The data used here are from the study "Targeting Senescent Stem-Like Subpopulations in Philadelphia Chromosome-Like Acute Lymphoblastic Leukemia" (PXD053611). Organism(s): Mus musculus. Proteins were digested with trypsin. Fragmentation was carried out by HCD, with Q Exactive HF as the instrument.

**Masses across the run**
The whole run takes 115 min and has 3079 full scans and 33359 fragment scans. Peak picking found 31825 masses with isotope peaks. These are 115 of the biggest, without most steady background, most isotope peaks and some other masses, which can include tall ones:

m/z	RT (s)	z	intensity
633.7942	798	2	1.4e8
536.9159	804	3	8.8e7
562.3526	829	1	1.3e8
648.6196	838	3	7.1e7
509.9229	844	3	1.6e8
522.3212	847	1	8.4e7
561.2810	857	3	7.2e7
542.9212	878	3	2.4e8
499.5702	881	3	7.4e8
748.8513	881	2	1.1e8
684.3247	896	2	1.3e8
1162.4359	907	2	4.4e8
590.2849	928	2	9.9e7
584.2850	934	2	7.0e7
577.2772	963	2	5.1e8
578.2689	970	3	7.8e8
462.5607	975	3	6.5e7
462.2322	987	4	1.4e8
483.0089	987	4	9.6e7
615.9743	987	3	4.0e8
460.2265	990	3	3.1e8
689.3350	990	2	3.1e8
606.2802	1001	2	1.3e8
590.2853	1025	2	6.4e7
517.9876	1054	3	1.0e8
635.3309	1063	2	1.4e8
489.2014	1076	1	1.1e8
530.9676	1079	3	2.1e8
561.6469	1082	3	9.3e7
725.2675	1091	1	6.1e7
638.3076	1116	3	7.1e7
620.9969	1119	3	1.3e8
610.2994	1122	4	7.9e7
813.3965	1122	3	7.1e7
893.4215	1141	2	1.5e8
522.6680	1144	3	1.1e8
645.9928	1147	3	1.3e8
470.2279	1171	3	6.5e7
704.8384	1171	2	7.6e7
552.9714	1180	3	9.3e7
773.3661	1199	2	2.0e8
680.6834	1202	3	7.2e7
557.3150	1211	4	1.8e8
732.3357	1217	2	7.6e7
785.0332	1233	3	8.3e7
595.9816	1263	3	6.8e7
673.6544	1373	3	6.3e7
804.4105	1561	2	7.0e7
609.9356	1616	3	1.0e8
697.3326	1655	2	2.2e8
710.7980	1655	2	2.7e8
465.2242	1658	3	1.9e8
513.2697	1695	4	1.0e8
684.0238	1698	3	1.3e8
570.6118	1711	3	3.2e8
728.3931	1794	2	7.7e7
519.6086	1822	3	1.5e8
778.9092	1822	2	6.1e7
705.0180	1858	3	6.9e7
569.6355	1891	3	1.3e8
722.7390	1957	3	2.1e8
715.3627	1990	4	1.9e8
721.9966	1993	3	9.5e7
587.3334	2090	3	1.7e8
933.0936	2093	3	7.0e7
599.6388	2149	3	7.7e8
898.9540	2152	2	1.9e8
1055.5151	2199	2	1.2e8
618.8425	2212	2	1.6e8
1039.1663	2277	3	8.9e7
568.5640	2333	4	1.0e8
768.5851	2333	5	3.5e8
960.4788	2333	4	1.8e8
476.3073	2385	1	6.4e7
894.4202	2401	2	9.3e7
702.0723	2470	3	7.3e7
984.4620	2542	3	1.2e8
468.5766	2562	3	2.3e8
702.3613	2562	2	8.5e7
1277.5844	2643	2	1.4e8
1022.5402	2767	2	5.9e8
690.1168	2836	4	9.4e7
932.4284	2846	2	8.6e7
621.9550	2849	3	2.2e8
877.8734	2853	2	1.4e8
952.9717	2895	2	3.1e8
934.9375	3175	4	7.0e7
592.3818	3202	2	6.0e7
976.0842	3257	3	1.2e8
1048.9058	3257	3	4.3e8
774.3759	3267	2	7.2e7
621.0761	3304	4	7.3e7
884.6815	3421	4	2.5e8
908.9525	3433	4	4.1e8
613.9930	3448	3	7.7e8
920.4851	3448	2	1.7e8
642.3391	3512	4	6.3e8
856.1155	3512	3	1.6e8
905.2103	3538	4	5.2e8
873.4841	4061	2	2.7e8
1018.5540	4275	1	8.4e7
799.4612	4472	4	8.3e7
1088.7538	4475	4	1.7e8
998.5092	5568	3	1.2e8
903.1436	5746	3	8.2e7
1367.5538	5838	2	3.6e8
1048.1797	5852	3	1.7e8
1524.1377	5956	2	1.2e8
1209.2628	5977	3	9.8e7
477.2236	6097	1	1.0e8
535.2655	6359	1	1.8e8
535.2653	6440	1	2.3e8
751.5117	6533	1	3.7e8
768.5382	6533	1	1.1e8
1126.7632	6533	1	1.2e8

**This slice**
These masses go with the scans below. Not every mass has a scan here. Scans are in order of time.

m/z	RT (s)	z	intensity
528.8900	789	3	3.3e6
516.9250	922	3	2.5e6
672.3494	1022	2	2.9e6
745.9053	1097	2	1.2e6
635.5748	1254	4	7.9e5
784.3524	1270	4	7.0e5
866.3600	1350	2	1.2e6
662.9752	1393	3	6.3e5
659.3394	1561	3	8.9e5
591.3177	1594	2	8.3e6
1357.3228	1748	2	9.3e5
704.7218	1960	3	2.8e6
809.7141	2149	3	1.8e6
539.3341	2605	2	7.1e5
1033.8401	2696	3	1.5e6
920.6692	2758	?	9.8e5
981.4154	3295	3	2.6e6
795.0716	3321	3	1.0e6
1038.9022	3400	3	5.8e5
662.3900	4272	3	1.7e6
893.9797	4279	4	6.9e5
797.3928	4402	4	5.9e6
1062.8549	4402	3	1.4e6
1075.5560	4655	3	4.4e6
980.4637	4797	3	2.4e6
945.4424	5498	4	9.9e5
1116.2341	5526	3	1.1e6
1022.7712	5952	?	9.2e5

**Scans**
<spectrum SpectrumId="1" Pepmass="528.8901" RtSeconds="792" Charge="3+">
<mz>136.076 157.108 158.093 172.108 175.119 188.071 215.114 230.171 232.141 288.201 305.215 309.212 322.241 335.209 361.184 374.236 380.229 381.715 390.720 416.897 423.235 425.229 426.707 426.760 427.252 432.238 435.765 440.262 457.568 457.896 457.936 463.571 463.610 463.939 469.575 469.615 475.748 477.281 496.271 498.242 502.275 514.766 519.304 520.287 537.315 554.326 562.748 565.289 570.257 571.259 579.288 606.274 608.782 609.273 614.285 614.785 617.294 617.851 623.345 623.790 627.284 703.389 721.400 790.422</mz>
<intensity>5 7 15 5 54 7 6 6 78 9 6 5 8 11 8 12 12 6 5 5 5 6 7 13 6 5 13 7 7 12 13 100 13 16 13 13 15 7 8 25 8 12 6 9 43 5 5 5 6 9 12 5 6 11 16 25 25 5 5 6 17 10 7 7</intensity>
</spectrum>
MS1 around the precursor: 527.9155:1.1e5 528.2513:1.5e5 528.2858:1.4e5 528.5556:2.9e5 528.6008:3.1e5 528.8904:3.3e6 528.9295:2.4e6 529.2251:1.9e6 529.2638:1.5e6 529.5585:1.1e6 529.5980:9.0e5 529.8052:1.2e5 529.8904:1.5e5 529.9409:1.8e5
Candidate sequences:
  (+304.21)-S(+79.97)YS(+79.97)REHEGR (0.55)
  (+304.21)-S(+79.97)Y(+79.97)SREHEGR (0.25)
  (+304.21)-SY(+79.97)S(+79.97)REHEGR (0.20)
These differ only in where the modification sits.
Fragment matches under the best match: y1 = 175.119 | y2 = 232.141 | y3 = 361.184 | y4 = 498.242 | y5 = 627.284 | y1-H2O = 157.108 | y1-NH3 = 158.093 | y2-NH3 = 215.114 | y5-H2O = 609.273 | y7-H3PO4²⁺ = 426.707 | imm Y = 136.076 | tag ion = 305.215

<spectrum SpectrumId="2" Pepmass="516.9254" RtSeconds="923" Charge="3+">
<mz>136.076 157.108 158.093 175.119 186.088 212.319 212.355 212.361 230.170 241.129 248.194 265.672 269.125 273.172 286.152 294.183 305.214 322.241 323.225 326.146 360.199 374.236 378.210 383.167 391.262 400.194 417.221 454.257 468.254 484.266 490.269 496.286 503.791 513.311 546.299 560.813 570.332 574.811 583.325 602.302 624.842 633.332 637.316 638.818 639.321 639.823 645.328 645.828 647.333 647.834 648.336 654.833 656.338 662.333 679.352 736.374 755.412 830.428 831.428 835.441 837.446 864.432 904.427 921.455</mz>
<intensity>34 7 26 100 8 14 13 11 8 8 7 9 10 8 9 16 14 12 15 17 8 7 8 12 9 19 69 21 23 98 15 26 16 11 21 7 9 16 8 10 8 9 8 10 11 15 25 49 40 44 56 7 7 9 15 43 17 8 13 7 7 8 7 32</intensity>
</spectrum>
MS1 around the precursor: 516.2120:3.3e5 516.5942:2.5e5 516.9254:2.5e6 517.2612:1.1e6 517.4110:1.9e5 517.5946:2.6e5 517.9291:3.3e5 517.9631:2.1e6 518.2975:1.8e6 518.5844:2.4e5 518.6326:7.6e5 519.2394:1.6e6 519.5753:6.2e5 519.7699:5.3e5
Candidate sequences:
  (+304.21)-S(+79.97)RGQGYVGGQR (0.99)
Fragment matches: y1 = 175.119 | y3 = 360.199 | y4 = 417.221 | y6 = 679.352 | y7 = 736.374 | y8 = 864.432 | y9 = 921.455 | y1-H2O = 157.108 | y1-NH3 = 158.093 | y2-NH3 = 286.152 | y4-NH3 = 400.194 | y9-NH3 = 904.427 | b2-H3PO4²⁺ = 265.672 | b3-H3PO4²⁺ = 294.183 | b6-H3PO4²⁺ = 468.254 | b8-H3PO4²⁺ = 546.299 | b9-H3PO4²⁺ = 574.811 | precursor-H3PO4³⁺ = 484.266 | GQ internal = 186.088 | imm Y = 136.076 | tag ion = 305.214

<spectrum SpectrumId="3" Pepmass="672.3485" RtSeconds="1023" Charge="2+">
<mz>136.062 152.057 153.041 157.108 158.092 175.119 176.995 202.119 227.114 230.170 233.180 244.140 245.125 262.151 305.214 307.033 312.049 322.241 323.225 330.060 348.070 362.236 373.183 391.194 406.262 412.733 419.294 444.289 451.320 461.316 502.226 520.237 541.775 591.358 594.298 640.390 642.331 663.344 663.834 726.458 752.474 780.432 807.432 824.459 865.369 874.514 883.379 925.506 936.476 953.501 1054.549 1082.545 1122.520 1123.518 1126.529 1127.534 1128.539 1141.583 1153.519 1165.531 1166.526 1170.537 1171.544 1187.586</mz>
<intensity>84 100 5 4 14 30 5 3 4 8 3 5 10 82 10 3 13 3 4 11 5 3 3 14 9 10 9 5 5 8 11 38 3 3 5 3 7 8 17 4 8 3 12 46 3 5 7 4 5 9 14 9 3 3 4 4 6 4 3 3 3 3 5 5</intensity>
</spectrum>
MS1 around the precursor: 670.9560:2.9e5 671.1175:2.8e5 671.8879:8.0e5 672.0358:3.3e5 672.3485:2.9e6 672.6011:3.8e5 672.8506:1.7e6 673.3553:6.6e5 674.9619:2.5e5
Candidate sequences:
  (+304.21)-RFTDEESR (0.99)
Fragment matches: y1 = 175.119 | y2 = 262.151 | y3 = 391.194 | y4 = 520.237 | y7 = 883.379 | b1 = 461.316 | b4 = 824.459 | b4²⁺ = 412.733 | b5 = 953.501 | b6 = 1082.545 | b6²⁺ = 541.775 | y1-H2O = 157.108 | y1-NH3 = 158.092 | y2-H2O = 244.140 | y2-NH3 = 245.125 | y3-H2O = 373.183 | y4-H2O = 502.226 | y7-H2O = 865.369 | b2-NH3 = 591.358 | b4-NH3 = 807.432 | b5-NH3 = 936.476 | a5 = 925.506 | a6 = 1054.549 | precursor-H2O²⁺ = 663.344 | precursor-NH3²⁺ = 663.834 | tag ion = 305.214

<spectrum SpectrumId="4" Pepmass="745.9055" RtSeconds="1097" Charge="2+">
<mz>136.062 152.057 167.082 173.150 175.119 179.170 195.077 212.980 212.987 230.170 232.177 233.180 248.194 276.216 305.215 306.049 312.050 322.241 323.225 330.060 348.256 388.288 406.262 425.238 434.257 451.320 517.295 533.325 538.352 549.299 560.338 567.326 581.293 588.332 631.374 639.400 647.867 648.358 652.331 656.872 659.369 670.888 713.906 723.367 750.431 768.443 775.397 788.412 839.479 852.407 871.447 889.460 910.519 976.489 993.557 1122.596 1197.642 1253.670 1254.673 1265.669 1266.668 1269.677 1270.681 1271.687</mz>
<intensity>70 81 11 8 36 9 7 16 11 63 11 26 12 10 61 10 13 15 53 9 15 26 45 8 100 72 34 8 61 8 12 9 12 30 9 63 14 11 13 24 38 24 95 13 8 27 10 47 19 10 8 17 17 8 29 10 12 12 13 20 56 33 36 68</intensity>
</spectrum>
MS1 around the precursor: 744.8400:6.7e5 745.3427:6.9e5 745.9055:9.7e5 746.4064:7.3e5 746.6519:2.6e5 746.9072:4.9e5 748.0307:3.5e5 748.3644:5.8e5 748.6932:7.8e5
Candidate sequences:
  (+304.21)-EM(+15.99)AAETSK(+304.21) (0.99)
Fragment matches: y1 = 451.320 | y2 = 538.352 | y3 = 639.400 | y4 = 768.443 | y5 = 839.479 | y6 = 910.519 | b1 = 434.257 | b2 = 581.293 | b3 = 652.331 | b4 = 723.367 | b5 = 852.407 | y4-H2O = 750.431 | y7-CH4SO = 993.557 | b2-CH4SO = 517.295 | b3-CH4SO = 588.332 | b4-CH4SO = 659.369 | b5-CH4SO = 788.412 | b6-CH4SO = 889.460 | b7-CH4SO = 976.489 | a1 = 406.262 | precursor-CH4SO²⁺ = 713.906 | tag ion = 305.215

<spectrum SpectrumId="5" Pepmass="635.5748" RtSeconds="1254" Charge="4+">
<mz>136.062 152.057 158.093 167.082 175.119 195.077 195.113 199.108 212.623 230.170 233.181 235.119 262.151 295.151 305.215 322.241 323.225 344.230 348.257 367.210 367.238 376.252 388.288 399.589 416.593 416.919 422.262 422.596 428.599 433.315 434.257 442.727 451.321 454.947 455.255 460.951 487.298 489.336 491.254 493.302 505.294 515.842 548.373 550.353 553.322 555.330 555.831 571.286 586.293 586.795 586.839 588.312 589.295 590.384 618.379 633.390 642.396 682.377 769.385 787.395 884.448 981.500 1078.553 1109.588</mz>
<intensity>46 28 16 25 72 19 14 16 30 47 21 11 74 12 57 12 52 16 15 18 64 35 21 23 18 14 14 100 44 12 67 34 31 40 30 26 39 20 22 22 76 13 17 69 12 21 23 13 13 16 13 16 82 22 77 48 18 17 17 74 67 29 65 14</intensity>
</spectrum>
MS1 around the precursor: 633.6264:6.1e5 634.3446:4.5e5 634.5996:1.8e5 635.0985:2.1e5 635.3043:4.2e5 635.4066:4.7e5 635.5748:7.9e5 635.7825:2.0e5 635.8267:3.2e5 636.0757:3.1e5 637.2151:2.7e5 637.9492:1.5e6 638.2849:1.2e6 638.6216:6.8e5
Candidate sequences: none found

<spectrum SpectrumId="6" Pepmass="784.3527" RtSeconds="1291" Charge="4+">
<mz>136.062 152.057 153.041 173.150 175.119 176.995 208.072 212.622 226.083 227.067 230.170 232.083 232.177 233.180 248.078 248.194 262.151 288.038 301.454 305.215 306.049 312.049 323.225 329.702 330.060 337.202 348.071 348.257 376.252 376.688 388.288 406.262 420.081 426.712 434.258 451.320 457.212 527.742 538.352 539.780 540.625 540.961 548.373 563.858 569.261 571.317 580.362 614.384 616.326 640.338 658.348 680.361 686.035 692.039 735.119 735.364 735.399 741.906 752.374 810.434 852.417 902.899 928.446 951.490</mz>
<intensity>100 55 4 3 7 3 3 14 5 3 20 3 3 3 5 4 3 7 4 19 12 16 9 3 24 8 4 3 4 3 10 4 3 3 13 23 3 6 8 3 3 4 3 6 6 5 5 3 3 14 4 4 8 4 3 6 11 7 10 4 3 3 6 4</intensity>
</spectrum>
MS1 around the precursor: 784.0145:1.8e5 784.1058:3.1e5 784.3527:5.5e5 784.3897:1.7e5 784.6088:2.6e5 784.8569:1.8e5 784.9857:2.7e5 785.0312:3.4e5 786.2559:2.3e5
Candidate sequences:
  (+304.21)-EHS(+79.97)PDSDTYHS(+79.97)GDDK(+304.21)NEK(+304.21) via the M+1 peak (0.75)
  (+304.21)-EHSPDS(+79.97)DTYHS(+79.97)GDDK(+304.21)NEK(+304.21) via the M+1 peak (0.15)
These differ only in where the modification sits.
Fragment matches under the best match: y1 = 451.320 | y2 = 580.362 | y4²⁺ = 563.858 | b1 = 434.258 | b2 = 571.317 | y8-H3PO4²⁺ = 741.906 | y9-H3PO4²⁺ = 810.434 | b3-H3PO4 = 640.338 | b5-H3PO4 = 852.417 | b5-H3PO4²⁺ = 426.712 | b7-H3PO4²⁺ = 527.742 | a1 = 406.262 | tag ion = 305.215

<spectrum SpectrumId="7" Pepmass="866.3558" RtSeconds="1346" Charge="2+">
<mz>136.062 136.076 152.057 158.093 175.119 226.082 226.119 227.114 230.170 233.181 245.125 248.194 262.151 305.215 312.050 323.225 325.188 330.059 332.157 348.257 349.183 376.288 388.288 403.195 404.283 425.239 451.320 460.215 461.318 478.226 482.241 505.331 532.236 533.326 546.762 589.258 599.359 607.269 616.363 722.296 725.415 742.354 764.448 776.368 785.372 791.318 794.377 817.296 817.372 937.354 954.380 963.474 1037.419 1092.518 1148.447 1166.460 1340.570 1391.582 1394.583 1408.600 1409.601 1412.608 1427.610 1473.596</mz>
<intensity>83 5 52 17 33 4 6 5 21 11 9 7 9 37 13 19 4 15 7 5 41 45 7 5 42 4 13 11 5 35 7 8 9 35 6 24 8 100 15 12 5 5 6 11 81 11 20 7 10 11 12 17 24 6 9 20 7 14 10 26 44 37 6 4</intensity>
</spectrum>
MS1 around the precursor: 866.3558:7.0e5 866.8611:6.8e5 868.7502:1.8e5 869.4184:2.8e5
Candidate sequences:
  (+304.21)-VEM(+15.99)YS(+79.97)DEESSR (0.90)
Fragment matches: y1 = 175.119 | y2 = 262.151 | y3 = 349.183 | y4 = 478.226 | y5 = 607.269 | y6 = 722.296 | b1 = 404.283 | b2 = 533.326 | y1-NH3 = 158.093 | y2-NH3 = 245.125 | y3-NH3 = 332.157 | y4-H2O = 460.215 | y5-H2O = 589.258 | y7-H3PO4 = 791.318 | y8-H3PO4 = 954.380 | b3-CH4SO = 616.363 | a1 = 376.288 | a2 = 505.331 | precursor-H3PO4²⁺ = 817.372 | imm Y = 136.076 | tag ion = 305.215

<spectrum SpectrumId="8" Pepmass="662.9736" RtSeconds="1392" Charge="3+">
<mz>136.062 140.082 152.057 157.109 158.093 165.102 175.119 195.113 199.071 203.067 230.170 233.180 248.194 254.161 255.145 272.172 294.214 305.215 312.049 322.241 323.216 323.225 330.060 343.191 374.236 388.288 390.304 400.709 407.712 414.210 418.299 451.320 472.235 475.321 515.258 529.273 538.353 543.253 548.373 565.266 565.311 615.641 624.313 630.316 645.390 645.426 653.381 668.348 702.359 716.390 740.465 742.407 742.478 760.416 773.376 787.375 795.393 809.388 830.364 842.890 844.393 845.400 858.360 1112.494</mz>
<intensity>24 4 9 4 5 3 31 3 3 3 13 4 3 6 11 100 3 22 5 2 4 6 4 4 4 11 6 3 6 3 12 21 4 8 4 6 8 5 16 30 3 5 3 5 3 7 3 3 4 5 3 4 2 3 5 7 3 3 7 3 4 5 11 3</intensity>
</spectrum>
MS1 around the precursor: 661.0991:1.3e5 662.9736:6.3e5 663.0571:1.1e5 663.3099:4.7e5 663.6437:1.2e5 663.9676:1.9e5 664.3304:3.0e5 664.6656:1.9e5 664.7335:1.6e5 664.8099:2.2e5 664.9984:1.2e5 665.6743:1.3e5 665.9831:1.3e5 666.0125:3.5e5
Candidate sequences:
  (+304.21)-LGTS(+79.97)DGEEERQEPR (0.60)
  (+304.21)-LGT(+79.97)SDGEEERQEPR (0.35)
These differ only in where the modification sits.
Fragment matches under the best match: y1 = 175.119 | y2 = 272.172 | y4 = 529.273 | y5²⁺ = 343.191 | y6²⁺ = 407.712 | y7²⁺ = 472.235 | y9²⁺ = 565.266 | b1 = 418.299 | b2 = 475.321 | y1-H2O = 157.109 | y1-NH3 = 158.093 | y2-H2O = 254.161 | y2-NH3 = 255.145 | y5-NH3 = 668.348 | y9-NH3 = 1112.494 | b4-H3PO4 = 645.390 | b5-H3PO4 = 760.416 | b12-H3PO4²⁺ = 809.388 | a1 = 390.304 | a3 = 548.373 | precursor-H3PO4³⁺ = 630.316 | ERQ internal = 414.210 | EERQ internal = 543.253 | tag ion = 305.215

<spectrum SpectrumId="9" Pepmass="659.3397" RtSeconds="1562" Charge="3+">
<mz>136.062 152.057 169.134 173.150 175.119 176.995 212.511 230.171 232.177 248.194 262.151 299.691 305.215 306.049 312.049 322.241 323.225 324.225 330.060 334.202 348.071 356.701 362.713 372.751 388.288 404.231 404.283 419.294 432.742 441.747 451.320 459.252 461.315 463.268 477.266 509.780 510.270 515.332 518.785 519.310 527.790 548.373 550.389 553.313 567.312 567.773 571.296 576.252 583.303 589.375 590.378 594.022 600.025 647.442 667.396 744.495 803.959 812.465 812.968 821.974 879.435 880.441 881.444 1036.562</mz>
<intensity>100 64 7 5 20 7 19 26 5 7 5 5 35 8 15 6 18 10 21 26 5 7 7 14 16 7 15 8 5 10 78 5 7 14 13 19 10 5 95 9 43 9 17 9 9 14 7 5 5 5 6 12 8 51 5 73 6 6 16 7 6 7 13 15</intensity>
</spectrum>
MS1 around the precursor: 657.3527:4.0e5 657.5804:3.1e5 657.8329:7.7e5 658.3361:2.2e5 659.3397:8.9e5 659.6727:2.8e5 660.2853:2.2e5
Candidate sequences:
  (+304.21)-RHS(+79.97)GTGAT(+79.97)PPVK(+304.21) (0.99)
Fragment matches: y1 = 451.320 | y2 = 550.389 | y3 = 647.442 | y3²⁺ = 324.225 | y4 = 744.495 | y4²⁺ = 372.751 | b1 = 461.315 | b2²⁺ = 299.691 | b3-H3PO4 = 667.396 | b3-H3PO4²⁺ = 334.202 | b4-H3PO4²⁺ = 362.713 | b6-H3PO4²⁺ = 441.747 | b7-H3PO4²⁺ = 477.266 | b8-H3PO4²⁺ = 567.773 | tag ion = 305.215

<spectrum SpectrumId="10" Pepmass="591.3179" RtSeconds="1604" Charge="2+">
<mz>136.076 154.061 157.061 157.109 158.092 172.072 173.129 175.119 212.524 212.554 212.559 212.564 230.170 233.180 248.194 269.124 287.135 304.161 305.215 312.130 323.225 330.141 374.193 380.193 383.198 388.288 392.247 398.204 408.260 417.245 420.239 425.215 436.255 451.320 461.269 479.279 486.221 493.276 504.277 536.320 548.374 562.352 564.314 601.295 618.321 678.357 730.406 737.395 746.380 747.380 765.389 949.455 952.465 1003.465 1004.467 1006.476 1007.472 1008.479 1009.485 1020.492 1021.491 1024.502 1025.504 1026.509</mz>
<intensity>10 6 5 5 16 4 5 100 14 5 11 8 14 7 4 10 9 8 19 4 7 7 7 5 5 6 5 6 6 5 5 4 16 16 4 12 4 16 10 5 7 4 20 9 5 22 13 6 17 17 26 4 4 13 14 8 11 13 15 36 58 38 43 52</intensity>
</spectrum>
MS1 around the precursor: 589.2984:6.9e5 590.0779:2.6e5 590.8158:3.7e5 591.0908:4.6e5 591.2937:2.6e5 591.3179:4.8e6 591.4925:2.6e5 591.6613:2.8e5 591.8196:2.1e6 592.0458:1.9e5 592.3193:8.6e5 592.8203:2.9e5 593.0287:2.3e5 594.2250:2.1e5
Candidate sequences:
  (+304.21)-MGANSLER (0.99)
Fragment matches: y1 = 175.119 | y2 = 304.161 | y3 = 417.245 | y4 = 504.277 | y5 = 618.321 | y7 = 746.380 | b1 = 436.255 | b2 = 493.276 | b3 = 564.314 | b4 = 678.357 | b5 = 765.389 | y1-H2O = 157.109 | y1-NH3 = 158.092 | y2-NH3 = 287.135 | y5-NH3 = 601.295 | b5-H2O = 747.380 | a1 = 408.260 | a3 = 536.320 | a5 = 737.395 | GANS internal = 330.141 | tag ion = 305.215

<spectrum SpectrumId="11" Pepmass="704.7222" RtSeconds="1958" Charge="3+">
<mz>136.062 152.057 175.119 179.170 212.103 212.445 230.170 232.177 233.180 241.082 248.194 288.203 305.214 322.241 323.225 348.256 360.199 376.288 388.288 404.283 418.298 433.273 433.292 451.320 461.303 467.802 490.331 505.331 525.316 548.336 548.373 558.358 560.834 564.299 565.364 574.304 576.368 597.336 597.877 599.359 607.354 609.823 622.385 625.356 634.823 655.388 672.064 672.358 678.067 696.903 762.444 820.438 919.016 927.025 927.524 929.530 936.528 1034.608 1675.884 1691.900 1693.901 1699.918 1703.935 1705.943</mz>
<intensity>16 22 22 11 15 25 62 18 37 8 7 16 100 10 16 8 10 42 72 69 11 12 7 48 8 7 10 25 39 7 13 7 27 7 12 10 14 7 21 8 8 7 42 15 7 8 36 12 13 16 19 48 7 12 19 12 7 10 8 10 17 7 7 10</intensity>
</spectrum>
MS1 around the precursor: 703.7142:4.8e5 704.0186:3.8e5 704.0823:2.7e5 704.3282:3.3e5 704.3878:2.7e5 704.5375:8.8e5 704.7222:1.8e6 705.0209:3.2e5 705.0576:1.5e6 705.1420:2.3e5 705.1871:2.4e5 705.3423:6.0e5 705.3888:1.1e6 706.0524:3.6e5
Candidate sequences:
  (+304.21)-VTAEDK(+304.21)GT(+79.97)GNK(+304.21) (0.99)
Fragment matches: y1 = 451.320 | y2 = 565.364 | y3 = 622.385 | b1 = 404.283 | b2 = 505.331 | b3 = 576.368 | b5 = 820.438 | b7²⁺ = 655.388 | y2-NH3 = 548.336 | y5-H3PO4 = 762.444 | y6-H3PO4²⁺ = 597.877 | b3-H2O = 558.358 | b8-H3PO4²⁺ = 696.903 | a1 = 376.288 | a3 = 548.373 | precursor-H3PO4³⁺ = 672.064 | tag ion = 305.214

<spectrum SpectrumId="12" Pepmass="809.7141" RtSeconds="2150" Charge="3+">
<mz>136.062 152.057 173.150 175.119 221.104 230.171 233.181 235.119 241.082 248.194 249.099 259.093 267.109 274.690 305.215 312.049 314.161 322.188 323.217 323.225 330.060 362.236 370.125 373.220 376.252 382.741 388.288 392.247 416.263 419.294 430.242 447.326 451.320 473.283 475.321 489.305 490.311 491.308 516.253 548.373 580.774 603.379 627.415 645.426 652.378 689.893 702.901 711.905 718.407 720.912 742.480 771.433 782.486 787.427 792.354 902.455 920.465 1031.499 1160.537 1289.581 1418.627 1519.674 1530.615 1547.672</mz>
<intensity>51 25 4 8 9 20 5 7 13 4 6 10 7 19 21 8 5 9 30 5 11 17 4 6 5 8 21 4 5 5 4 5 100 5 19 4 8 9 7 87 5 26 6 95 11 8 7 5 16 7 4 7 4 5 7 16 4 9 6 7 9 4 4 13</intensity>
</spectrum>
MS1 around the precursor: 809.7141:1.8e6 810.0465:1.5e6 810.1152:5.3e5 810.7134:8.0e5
Candidate sequences:
  (+304.21)-GLQDS(+79.97)DEEEEEHPPK(+304.21) (0.99)
Fragment matches: y1 = 451.320 | y2 = 548.373 | y2²⁺ = 274.690 | y3 = 645.426 | y3²⁺ = 323.217 | y4 = 782.486 | b1 = 362.236 | b2 = 475.321 | b3 = 603.379 | b4 = 718.407 | y3-H2O = 627.415 | b5-H3PO4 = 787.427 | b6-H3PO4 = 902.455 | b7-H3PO4 = 1031.499 | b8-H3PO4 = 1160.537 | b9-H3PO4 = 1289.581 | b10-H3PO4 = 1418.627 | b11-H3PO4 = 1547.672 | a2 = 447.326 | HP internal = 235.119 | EE-H2O internal = 241.082 | EH-H2O internal = 249.099 | EE internal = 259.093 | EH internal = 267.109 | tag ion = 305.215

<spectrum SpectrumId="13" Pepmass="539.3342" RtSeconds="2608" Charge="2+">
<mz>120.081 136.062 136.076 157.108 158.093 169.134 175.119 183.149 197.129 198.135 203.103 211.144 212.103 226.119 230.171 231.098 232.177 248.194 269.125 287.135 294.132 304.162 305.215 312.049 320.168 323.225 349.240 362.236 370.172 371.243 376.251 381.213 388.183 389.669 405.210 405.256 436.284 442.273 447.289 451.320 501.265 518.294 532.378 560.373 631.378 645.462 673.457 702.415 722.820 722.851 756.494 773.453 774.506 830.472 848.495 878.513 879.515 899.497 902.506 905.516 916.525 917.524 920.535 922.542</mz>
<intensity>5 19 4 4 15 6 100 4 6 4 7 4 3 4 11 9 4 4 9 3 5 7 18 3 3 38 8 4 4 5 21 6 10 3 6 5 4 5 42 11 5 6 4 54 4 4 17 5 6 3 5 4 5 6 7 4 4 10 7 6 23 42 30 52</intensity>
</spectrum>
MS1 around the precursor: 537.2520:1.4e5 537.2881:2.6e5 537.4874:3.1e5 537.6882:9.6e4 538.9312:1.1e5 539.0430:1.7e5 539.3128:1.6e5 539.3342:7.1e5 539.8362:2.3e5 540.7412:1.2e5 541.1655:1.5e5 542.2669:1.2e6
Candidate sequences:
  (+304.21)-AALLTER (0.99)
Fragment matches: y1 = 175.119 | y2 = 304.162 | y3 = 405.210 | y4 = 518.294 | y5 = 631.378 | y6 = 702.415 | b1 = 376.251 | b2 = 447.289 | b3 = 560.373 | b4 = 673.457 | b5 = 774.506 | y1-H2O = 157.108 | y1-NH3 = 158.093 | y2-NH3 = 287.135 | y3-NH3 = 388.183 | y4-NH3 = 501.265 | b5-H2O = 756.494 | a3 = 532.378 | a4 = 645.462 | TE-CO internal = 203.103 | TE internal = 231.098 | tag ion = 305.215

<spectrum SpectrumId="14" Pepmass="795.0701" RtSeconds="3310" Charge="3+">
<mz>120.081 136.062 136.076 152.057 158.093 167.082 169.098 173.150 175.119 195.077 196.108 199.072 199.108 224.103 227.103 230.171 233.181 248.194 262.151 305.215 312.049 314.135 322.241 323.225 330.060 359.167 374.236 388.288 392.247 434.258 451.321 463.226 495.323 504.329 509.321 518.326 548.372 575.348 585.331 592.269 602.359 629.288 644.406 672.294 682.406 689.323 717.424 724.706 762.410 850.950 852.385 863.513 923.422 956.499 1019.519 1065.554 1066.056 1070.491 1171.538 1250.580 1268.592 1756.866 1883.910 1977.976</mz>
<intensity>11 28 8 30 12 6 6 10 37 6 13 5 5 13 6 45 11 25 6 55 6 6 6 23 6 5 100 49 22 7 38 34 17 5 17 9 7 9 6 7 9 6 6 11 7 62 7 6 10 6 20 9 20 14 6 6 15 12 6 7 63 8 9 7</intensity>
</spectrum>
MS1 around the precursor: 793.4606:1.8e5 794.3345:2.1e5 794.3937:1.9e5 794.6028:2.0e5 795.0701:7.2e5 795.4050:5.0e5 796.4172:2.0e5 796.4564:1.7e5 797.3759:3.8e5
Candidate sequences:
  (+304.21)-S(+79.97)PNK(+304.21)PTFAYPESNSR (0.99)
Fragment matches: y1 = 175.119 | y2 = 262.151 | y4 = 463.226 | y5 = 592.269 | y6 = 689.323 | y7 = 852.385 | y8 = 923.422 | y9 = 1070.491 | y10 = 1171.538 | y11 = 1268.592 | y12²⁺ = 850.950 | y14²⁺ = 956.499 | y1-NH3 = 158.093 | y3-NH3 = 359.167 | y6-NH3 = 672.294 | y11-H2O = 1250.580 | b3-H3PO4 = 585.331 | b4-H3PO4²⁺ = 509.321 | b8-H3PO4²⁺ = 717.424 | precursor-H3PO4³⁺ = 762.410 | PES internal = 314.135 | PNK(+304.21) internal = 644.406 | imm F = 120.081 | imm Y = 136.076 | tag ion = 305.215

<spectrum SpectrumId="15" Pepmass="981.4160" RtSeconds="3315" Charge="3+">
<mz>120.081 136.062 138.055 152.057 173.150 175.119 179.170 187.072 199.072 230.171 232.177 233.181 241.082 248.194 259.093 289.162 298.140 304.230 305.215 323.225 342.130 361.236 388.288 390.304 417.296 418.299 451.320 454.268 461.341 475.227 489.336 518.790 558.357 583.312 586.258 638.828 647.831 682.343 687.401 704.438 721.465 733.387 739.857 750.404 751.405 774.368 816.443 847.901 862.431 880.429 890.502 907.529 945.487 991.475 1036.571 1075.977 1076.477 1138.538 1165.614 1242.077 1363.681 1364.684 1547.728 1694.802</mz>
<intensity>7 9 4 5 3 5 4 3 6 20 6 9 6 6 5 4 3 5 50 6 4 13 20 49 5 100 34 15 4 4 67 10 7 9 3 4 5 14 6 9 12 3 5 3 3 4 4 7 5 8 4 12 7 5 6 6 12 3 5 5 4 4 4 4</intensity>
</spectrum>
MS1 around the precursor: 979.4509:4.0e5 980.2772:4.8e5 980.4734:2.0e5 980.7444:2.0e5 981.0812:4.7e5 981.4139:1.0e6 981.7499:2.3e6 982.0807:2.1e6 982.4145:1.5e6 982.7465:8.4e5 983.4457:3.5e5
Candidate sequences: no confident match

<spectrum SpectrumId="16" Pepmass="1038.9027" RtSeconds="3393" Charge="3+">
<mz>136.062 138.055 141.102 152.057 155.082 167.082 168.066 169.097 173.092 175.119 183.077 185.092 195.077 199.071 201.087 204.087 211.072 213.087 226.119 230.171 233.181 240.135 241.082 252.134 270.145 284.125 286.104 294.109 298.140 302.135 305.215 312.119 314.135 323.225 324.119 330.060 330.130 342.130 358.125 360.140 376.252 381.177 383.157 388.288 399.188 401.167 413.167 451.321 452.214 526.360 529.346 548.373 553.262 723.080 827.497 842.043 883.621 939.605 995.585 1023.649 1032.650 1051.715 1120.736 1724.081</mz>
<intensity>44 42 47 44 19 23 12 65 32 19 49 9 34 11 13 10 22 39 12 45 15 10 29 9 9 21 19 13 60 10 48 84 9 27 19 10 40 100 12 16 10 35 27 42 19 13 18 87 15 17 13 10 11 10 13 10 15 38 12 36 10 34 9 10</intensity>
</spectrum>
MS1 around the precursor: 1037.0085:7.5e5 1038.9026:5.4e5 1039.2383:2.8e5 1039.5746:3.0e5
Candidate sequences:
  (+42.01)-SETAPAETAAPAPVEK(+304.21)S(+79.97)PAK(+304.21)K(+304.21) (0.90)
Fragment matches: y1 = 451.321 | y2 = 883.621 | y4 = 1051.715 | y4²⁺ = 526.360 | b3 = 360.140 | y5-H3PO4 = 1120.736 | y9-H3PO4²⁺ = 939.605 | y11-H3PO4²⁺ = 1023.649 | b2-H2O = 241.082 | b3-H2O = 342.130 | b4-H2O = 413.167 | APA internal = 240.135 | TAP-H2O internal = 252.134 | TAP internal = 270.145 | ETA-H2O internal = 284.125 | PAE internal = 298.140 | ETA internal = 302.135 | ETAP internal = 399.188 | tag ion = 305.215

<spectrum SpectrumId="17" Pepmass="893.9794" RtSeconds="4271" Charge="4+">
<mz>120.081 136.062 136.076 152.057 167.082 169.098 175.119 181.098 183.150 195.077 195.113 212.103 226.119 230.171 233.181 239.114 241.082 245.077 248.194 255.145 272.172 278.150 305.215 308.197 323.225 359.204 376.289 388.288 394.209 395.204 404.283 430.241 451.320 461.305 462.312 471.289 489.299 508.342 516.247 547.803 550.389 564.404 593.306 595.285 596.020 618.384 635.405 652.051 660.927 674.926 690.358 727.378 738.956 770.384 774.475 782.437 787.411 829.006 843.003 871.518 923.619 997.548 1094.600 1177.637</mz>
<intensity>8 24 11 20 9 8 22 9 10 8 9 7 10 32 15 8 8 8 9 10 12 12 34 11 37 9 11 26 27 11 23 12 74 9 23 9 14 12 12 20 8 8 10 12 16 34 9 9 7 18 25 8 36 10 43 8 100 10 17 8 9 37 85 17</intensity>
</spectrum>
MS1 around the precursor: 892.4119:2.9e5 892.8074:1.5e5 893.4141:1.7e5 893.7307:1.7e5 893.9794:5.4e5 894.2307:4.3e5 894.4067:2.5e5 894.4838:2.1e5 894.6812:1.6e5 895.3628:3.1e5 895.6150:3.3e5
Candidate sequences:
  (+304.21)-VSK(+304.21)PSQLQAHTPASQQT(+79.97)PPLPPYASPR via the M+1 peak (0.75)
  (+304.21)-VSK(+304.21)PSQLQAHT(+79.97)PASQQTPPLPPYASPR via the M+1 peak (0.15)
  (+304.21)-VSK(+304.21)PSQLQAHTPAS(+79.97)QQTPPLPPYASPR via the M+1 peak (0.05)
These differ only in where the modification sits.
Fragment matches under the best match: y1 = 175.119 | y2 = 272.172 | y3 = 359.204 | y4 = 430.241 | y5 = 593.306 | y6 = 690.358 | y7 = 787.411 | y7²⁺ = 394.209 | y9 = 997.548 | y10 = 1094.600 | y10²⁺ = 547.803 | b1 = 404.283 | b3 = 923.619 | b3²⁺ = 462.312 | b6²⁺ = 618.384 | b7²⁺ = 674.926 | b8²⁺ = 738.956 | b9²⁺ = 774.475 | b10²⁺ = 843.003 | b11³⁺ = 596.020 | b13³⁺ = 652.051 | y2-NH3 = 255.145 | y7-NH3 = 770.384 | y11-H3PO4 = 1177.637 | a1 = 376.289 | PA internal = 169.098 | PP internal = 195.113 | HT internal = 239.114 | PPL internal = 308.197 | PPYAS internal = 516.247 | imm Y = 136.076 | tag ion = 305.215

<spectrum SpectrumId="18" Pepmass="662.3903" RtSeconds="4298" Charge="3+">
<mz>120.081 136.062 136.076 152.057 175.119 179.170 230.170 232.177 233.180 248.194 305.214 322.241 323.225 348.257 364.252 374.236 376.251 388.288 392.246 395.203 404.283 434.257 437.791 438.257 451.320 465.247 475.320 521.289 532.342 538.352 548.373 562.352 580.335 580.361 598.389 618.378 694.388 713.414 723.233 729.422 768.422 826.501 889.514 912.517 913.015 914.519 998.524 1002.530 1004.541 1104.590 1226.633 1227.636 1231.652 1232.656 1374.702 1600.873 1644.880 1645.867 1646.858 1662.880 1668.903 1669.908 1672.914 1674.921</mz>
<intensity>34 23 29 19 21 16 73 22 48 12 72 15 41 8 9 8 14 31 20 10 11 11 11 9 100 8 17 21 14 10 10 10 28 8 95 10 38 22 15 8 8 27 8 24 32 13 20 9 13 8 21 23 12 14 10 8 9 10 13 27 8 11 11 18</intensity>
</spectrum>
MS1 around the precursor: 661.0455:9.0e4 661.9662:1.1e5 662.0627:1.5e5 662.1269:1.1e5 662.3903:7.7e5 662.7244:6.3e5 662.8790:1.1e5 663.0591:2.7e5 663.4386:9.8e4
Candidate sequences:
  (+304.21)-SGK(+304.21)YDLDFK(+304.21) (0.99)
Fragment matches: y1 = 451.320 | y2 = 598.389 | y3 = 713.414 | y4 = 826.501 | y6 = 1104.590 | b1 = 392.246 | b5²⁺ = 580.335 | b7²⁺ = 694.388 | a1 = 364.252 | GK(+304.21)YD internal = 768.422 | imm F = 120.081 | imm Y = 136.076 | tag ion = 305.214

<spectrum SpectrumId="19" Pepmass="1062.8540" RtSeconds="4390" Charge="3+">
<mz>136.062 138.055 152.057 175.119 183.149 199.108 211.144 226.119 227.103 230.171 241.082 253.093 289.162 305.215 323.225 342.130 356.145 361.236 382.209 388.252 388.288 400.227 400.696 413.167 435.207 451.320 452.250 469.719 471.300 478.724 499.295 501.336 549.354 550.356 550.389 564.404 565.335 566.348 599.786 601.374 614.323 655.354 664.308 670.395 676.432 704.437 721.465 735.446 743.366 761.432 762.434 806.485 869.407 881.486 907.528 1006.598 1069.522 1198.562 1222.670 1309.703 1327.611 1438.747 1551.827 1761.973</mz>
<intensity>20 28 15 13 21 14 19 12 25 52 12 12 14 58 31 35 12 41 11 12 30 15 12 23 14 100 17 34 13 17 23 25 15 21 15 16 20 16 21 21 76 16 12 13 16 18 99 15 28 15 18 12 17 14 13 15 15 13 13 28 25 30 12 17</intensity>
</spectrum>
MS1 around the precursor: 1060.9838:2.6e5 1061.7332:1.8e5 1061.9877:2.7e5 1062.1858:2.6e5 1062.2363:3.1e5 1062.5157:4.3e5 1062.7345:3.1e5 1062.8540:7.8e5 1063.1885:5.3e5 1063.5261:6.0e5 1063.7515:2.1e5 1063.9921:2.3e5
Candidate sequences:
  (+304.21)-GHDEGS(+79.97)SLEEPLIESSEVADNRK(+304.21) (0.80)
  (+304.21)-GHDEGSS(+79.97)LEEPLIESSEVADNRK(+304.21) (0.20)
These differ only in where the modification sits.
Fragment matches under the best match: y1 = 451.320 | y3 = 721.465 | y3²⁺ = 361.236 | y5 = 907.528 | y6 = 1006.598 | y8 = 1222.670 | y9 = 1309.703 | y9²⁺ = 655.354 | y10 = 1438.747 | y11 = 1551.827 | y13 = 1761.973 | y13²⁺ = 881.486 | b2 = 499.295 | b3 = 614.323 | b4 = 743.366 | b5²⁺ = 400.696 | y3-NH3 = 704.437 | b6-H3PO4 = 869.407 | b6-H3PO4²⁺ = 435.207 | b7-H3PO4²⁺ = 478.724 | b8-H3PO4 = 1069.522 | b9-H3PO4 = 1198.562 | b9-H3PO4²⁺ = 599.786 | b10-H3PO4 = 1327.611 | b10-H3PO4²⁺ = 664.308 | a2 = 471.300 | PL-CO internal = 183.149 | EP-CO internal = 199.108 | PL internal = 211.144 | EP internal = 227.103 | HD internal = 253.093 | EEP internal = 356.145 | tag ion = 305.215

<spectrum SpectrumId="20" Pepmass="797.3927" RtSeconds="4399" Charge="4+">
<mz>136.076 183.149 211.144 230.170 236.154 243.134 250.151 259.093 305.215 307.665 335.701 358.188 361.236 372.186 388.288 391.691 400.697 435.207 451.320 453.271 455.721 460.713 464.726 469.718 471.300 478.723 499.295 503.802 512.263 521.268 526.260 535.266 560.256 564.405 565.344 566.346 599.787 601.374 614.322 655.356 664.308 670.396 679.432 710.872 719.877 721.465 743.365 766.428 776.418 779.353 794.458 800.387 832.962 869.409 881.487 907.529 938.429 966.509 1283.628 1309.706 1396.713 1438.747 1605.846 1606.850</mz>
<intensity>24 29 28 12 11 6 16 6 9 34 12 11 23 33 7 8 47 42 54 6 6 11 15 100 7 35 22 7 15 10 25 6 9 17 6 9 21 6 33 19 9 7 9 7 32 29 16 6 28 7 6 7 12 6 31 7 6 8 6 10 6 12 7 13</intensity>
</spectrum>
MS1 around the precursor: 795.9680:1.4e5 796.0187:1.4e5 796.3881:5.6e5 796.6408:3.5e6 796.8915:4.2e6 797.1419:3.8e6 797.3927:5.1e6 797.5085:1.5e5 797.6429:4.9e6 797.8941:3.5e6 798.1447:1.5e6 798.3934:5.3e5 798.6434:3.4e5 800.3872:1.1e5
Candidate sequences:
  (+304.21)-GHDEGS(+79.97)SLEEPLIESSEVADNRK(+304.21) (0.75)
  (+304.21)-GHDEGSS(+79.97)LEEPLIESSEVADNRK(+304.21) (0.20)
These differ only in where the modification sits.
Fragment matches under the best match: y1 = 451.320 | y3 = 721.465 | y3²⁺ = 361.236 | y5 = 907.529 | y6²⁺ = 503.802 | y9 = 1309.706 | y9²⁺ = 655.356 | y10 = 1438.747 | y10²⁺ = 719.877 | y11²⁺ = 776.418 | y12²⁺ = 832.962 | y13²⁺ = 881.487 | b2 = 499.295 | b2²⁺ = 250.151 | b3 = 614.322 | b3²⁺ = 307.665 | b4 = 743.365 | b4²⁺ = 372.186 | b5 = 800.387 | b5²⁺ = 400.697 | y10-H2O²⁺ = 710.872 | b5-H2O²⁺ = 391.691 | b6-H3PO4 = 869.409 | b6-H3PO4²⁺ = 435.207 | b7-H3PO4²⁺ = 478.723 | b8-H3PO4²⁺ = 535.266 | b9-H3PO4²⁺ = 599.787 | b10-H3PO4²⁺ = 664.308 | a2 = 471.300 | PL-CO internal = 183.149 | PL internal = 211.144 | LE internal = 243.134 | EE internal = 259.093 | EPLI internal = 453.271 | tag ion = 305.215

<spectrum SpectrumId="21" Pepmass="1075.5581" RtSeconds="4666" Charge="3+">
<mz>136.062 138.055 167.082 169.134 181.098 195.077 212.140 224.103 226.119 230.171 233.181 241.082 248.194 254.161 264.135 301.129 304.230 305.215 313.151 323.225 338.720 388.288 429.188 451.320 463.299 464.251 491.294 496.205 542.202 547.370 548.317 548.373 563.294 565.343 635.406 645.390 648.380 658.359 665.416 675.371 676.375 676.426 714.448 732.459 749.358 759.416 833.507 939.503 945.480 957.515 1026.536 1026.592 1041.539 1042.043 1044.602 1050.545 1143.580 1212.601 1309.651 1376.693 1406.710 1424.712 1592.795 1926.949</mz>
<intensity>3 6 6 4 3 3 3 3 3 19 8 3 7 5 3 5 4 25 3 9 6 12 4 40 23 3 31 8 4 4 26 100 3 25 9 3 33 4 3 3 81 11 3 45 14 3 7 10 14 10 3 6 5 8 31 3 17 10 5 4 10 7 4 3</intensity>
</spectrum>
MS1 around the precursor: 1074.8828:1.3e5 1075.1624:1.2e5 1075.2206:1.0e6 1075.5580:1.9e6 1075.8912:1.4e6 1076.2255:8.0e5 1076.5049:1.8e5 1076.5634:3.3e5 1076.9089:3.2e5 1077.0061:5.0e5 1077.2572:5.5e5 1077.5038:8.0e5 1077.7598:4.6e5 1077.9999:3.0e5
Candidate sequences:
  (+304.21)-WGQPPSPTPVPRPPDADPNT(+79.97)PSPK(+304.21) via the M+1 peak (0.90)
Fragment matches: y1 = 451.320 | y2 = 548.373 | y3 = 635.406 | y4 = 732.459 | b1 = 491.294 | b2 = 548.317 | b3 = 676.375 | b6 = 957.515 | b17²⁺ = 1050.545 | y4-H2O = 714.448 | y7-H3PO4 = 1026.592 | b3-H2O = 658.359 | b6-H2O = 939.503 | b17-H2O²⁺ = 1041.539 | b17-NH3²⁺ = 1042.043 | a1 = 463.299 | a3 = 648.380 | QP internal = 226.119 | PR internal = 254.161 | PPDAD internal = 496.205 | PRPPD internal = 563.294 | tag ion = 305.215

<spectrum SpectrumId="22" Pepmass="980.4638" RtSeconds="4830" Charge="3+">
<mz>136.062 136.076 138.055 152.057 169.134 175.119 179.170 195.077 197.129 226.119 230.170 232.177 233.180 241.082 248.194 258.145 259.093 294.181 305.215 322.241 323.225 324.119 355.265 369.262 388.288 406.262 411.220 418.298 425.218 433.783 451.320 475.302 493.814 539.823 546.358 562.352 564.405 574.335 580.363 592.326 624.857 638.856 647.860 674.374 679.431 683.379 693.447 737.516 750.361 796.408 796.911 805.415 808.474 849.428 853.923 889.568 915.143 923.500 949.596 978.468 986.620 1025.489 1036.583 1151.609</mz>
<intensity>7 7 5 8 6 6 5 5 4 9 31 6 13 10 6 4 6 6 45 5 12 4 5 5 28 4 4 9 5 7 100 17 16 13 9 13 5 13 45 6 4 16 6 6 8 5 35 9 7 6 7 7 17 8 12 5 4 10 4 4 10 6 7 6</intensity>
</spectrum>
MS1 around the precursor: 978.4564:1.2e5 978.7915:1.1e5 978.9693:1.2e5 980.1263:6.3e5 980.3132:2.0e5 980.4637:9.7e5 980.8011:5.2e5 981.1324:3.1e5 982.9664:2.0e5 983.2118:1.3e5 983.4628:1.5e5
Candidate sequences:
  (+304.21)-SSSDS(+79.97)VEEETVDSDTPPVLEK(+304.21) via the M+1 peak (0.35)
  (+304.21)-SSS(+79.97)DSVEEETVDSDTPPVLEK(+304.21) via the M+1 peak (0.25)
  (+304.21)-SS(+79.97)SDSVEEETVDSDTPPVLEK(+304.21) via the M+1 peak (0.20)
  (+304.21)-S(+79.97)SSDSVEEETVDSDTPPVLEK(+304.21) via the M+1 peak (0.10)
These differ only in where the modification sits.
Fragment matches under the best match: y1 = 451.320 | y2 = 580.363 | y3 = 693.447 | y5 = 889.568 | y6 = 986.620 | y6²⁺ = 493.814 | y2-H2O = 562.352 | b5-H3PO4 = 750.361 | b6-H3PO4 = 849.428 | b7-H3PO4 = 978.468 | PPV internal = 294.181 | tag ion = 305.215

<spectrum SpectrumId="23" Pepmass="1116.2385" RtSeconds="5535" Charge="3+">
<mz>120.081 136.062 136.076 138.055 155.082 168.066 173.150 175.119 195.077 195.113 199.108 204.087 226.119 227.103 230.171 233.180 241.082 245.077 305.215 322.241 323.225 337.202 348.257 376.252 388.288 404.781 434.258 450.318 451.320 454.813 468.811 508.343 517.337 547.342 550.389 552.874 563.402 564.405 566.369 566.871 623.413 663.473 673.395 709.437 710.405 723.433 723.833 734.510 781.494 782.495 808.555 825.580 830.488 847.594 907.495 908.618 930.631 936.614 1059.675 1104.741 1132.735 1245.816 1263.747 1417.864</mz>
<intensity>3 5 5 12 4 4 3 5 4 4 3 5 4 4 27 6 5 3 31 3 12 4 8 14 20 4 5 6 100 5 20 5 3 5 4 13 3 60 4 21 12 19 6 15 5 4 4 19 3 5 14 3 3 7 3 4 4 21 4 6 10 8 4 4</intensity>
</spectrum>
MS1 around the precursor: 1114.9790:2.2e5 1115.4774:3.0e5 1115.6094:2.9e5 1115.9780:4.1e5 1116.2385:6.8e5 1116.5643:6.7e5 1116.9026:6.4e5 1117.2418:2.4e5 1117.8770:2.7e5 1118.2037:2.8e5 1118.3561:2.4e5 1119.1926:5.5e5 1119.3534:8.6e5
Candidate sequences:
  (+304.21)-AK(+304.21)QPVIGDQNS(+79.97)DS(+79.97)DEM(+15.99)LAVLK(+304.21) (0.99)
Fragment matches: y1 = 451.320 | y2 = 564.405 | y3 = 663.473 | y4 = 734.510 | y5 = 847.594 | b1 = 376.252 | b2 = 808.555 | b2²⁺ = 404.781 | b3 = 936.614 | b3²⁺ = 468.811 | b4²⁺ = 517.337 | b5 = 1132.735 | b5²⁺ = 566.871 | b6 = 1245.816 | b6²⁺ = 623.413 | b8 = 1417.864 | b8²⁺ = 709.437 | b10²⁺ = 830.488 | y6-CH4SO = 930.631 | y7-CH4SO = 1059.675 | a1 = 348.257 | a3 = 908.618 | a5 = 1104.741 | QP internal = 226.119 | DE internal = 245.077 | tag ion = 305.215

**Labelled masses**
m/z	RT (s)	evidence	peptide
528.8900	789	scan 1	(+304.21)-S(+79.97)YS(+79.97)REHEGR (site uncertain)
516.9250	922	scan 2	(+304.21)-S(+79.97)RGQGYVGGQR
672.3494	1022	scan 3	(+304.21)-RFTDEESR
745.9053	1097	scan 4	(+304.21)-EM(+15.99)AAETSK(+304.21)
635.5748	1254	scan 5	no label
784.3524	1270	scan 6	(+304.21)-EHS(+79.97)PDSDTYHS(+79.97)GDDK(+304.21)NEK(+304.21) via the M+1 peak (site uncertain)
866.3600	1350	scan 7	(+304.21)-VEM(+15.99)YS(+79.97)DEESSR
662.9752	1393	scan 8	(+304.21)-LGTS(+79.97)DGEEERQEPR (site uncertain)
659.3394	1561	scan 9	(+304.21)-RHS(+79.97)GTGAT(+79.97)PPVK(+304.21)
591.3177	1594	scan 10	(+304.21)-MGANSLER
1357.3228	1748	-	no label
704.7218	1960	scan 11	(+304.21)-VTAEDK(+304.21)GT(+79.97)GNK(+304.21)
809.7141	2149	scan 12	(+304.21)-GLQDS(+79.97)DEEEEEHPPK(+304.21)
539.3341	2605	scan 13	(+304.21)-AALLTER
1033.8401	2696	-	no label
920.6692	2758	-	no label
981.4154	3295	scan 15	no label
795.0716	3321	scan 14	(+304.21)-S(+79.97)PNK(+304.21)PTFAYPESNSR
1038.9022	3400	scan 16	(+42.01)-SETAPAETAAPAPVEK(+304.21)S(+79.97)PAK(+304.21)K(+304.21)
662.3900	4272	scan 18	(+304.21)-SGK(+304.21)YDLDFK(+304.21)
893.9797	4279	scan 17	(+304.21)-VSK(+304.21)PSQLQAHTPASQQT(+79.97)PPLPPYASPR via the M+1 peak (site uncertain)
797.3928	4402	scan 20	(+304.21)-GHDEGS(+79.97)SLEEPLIESSEVADNRK(+304.21) (site uncertain)
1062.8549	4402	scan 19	(+304.21)-GHDEGS(+79.97)SLEEPLIESSEVADNRK(+304.21) (site uncertain)
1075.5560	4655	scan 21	(+304.21)-WGQPPSPTPVPRPPDADPNT(+79.97)PSPK(+304.21) via the M+1 peak
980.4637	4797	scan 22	(+304.21)-SSSDS(+79.97)VEEETVDSDTPPVLEK(+304.21) via the M+1 peak (site uncertain)
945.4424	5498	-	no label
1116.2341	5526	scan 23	(+304.21)-AK(+304.21)QPVIGDQNS(+79.97)DS(+79.97)DEM(+15.99)LAVLK(+304.21)
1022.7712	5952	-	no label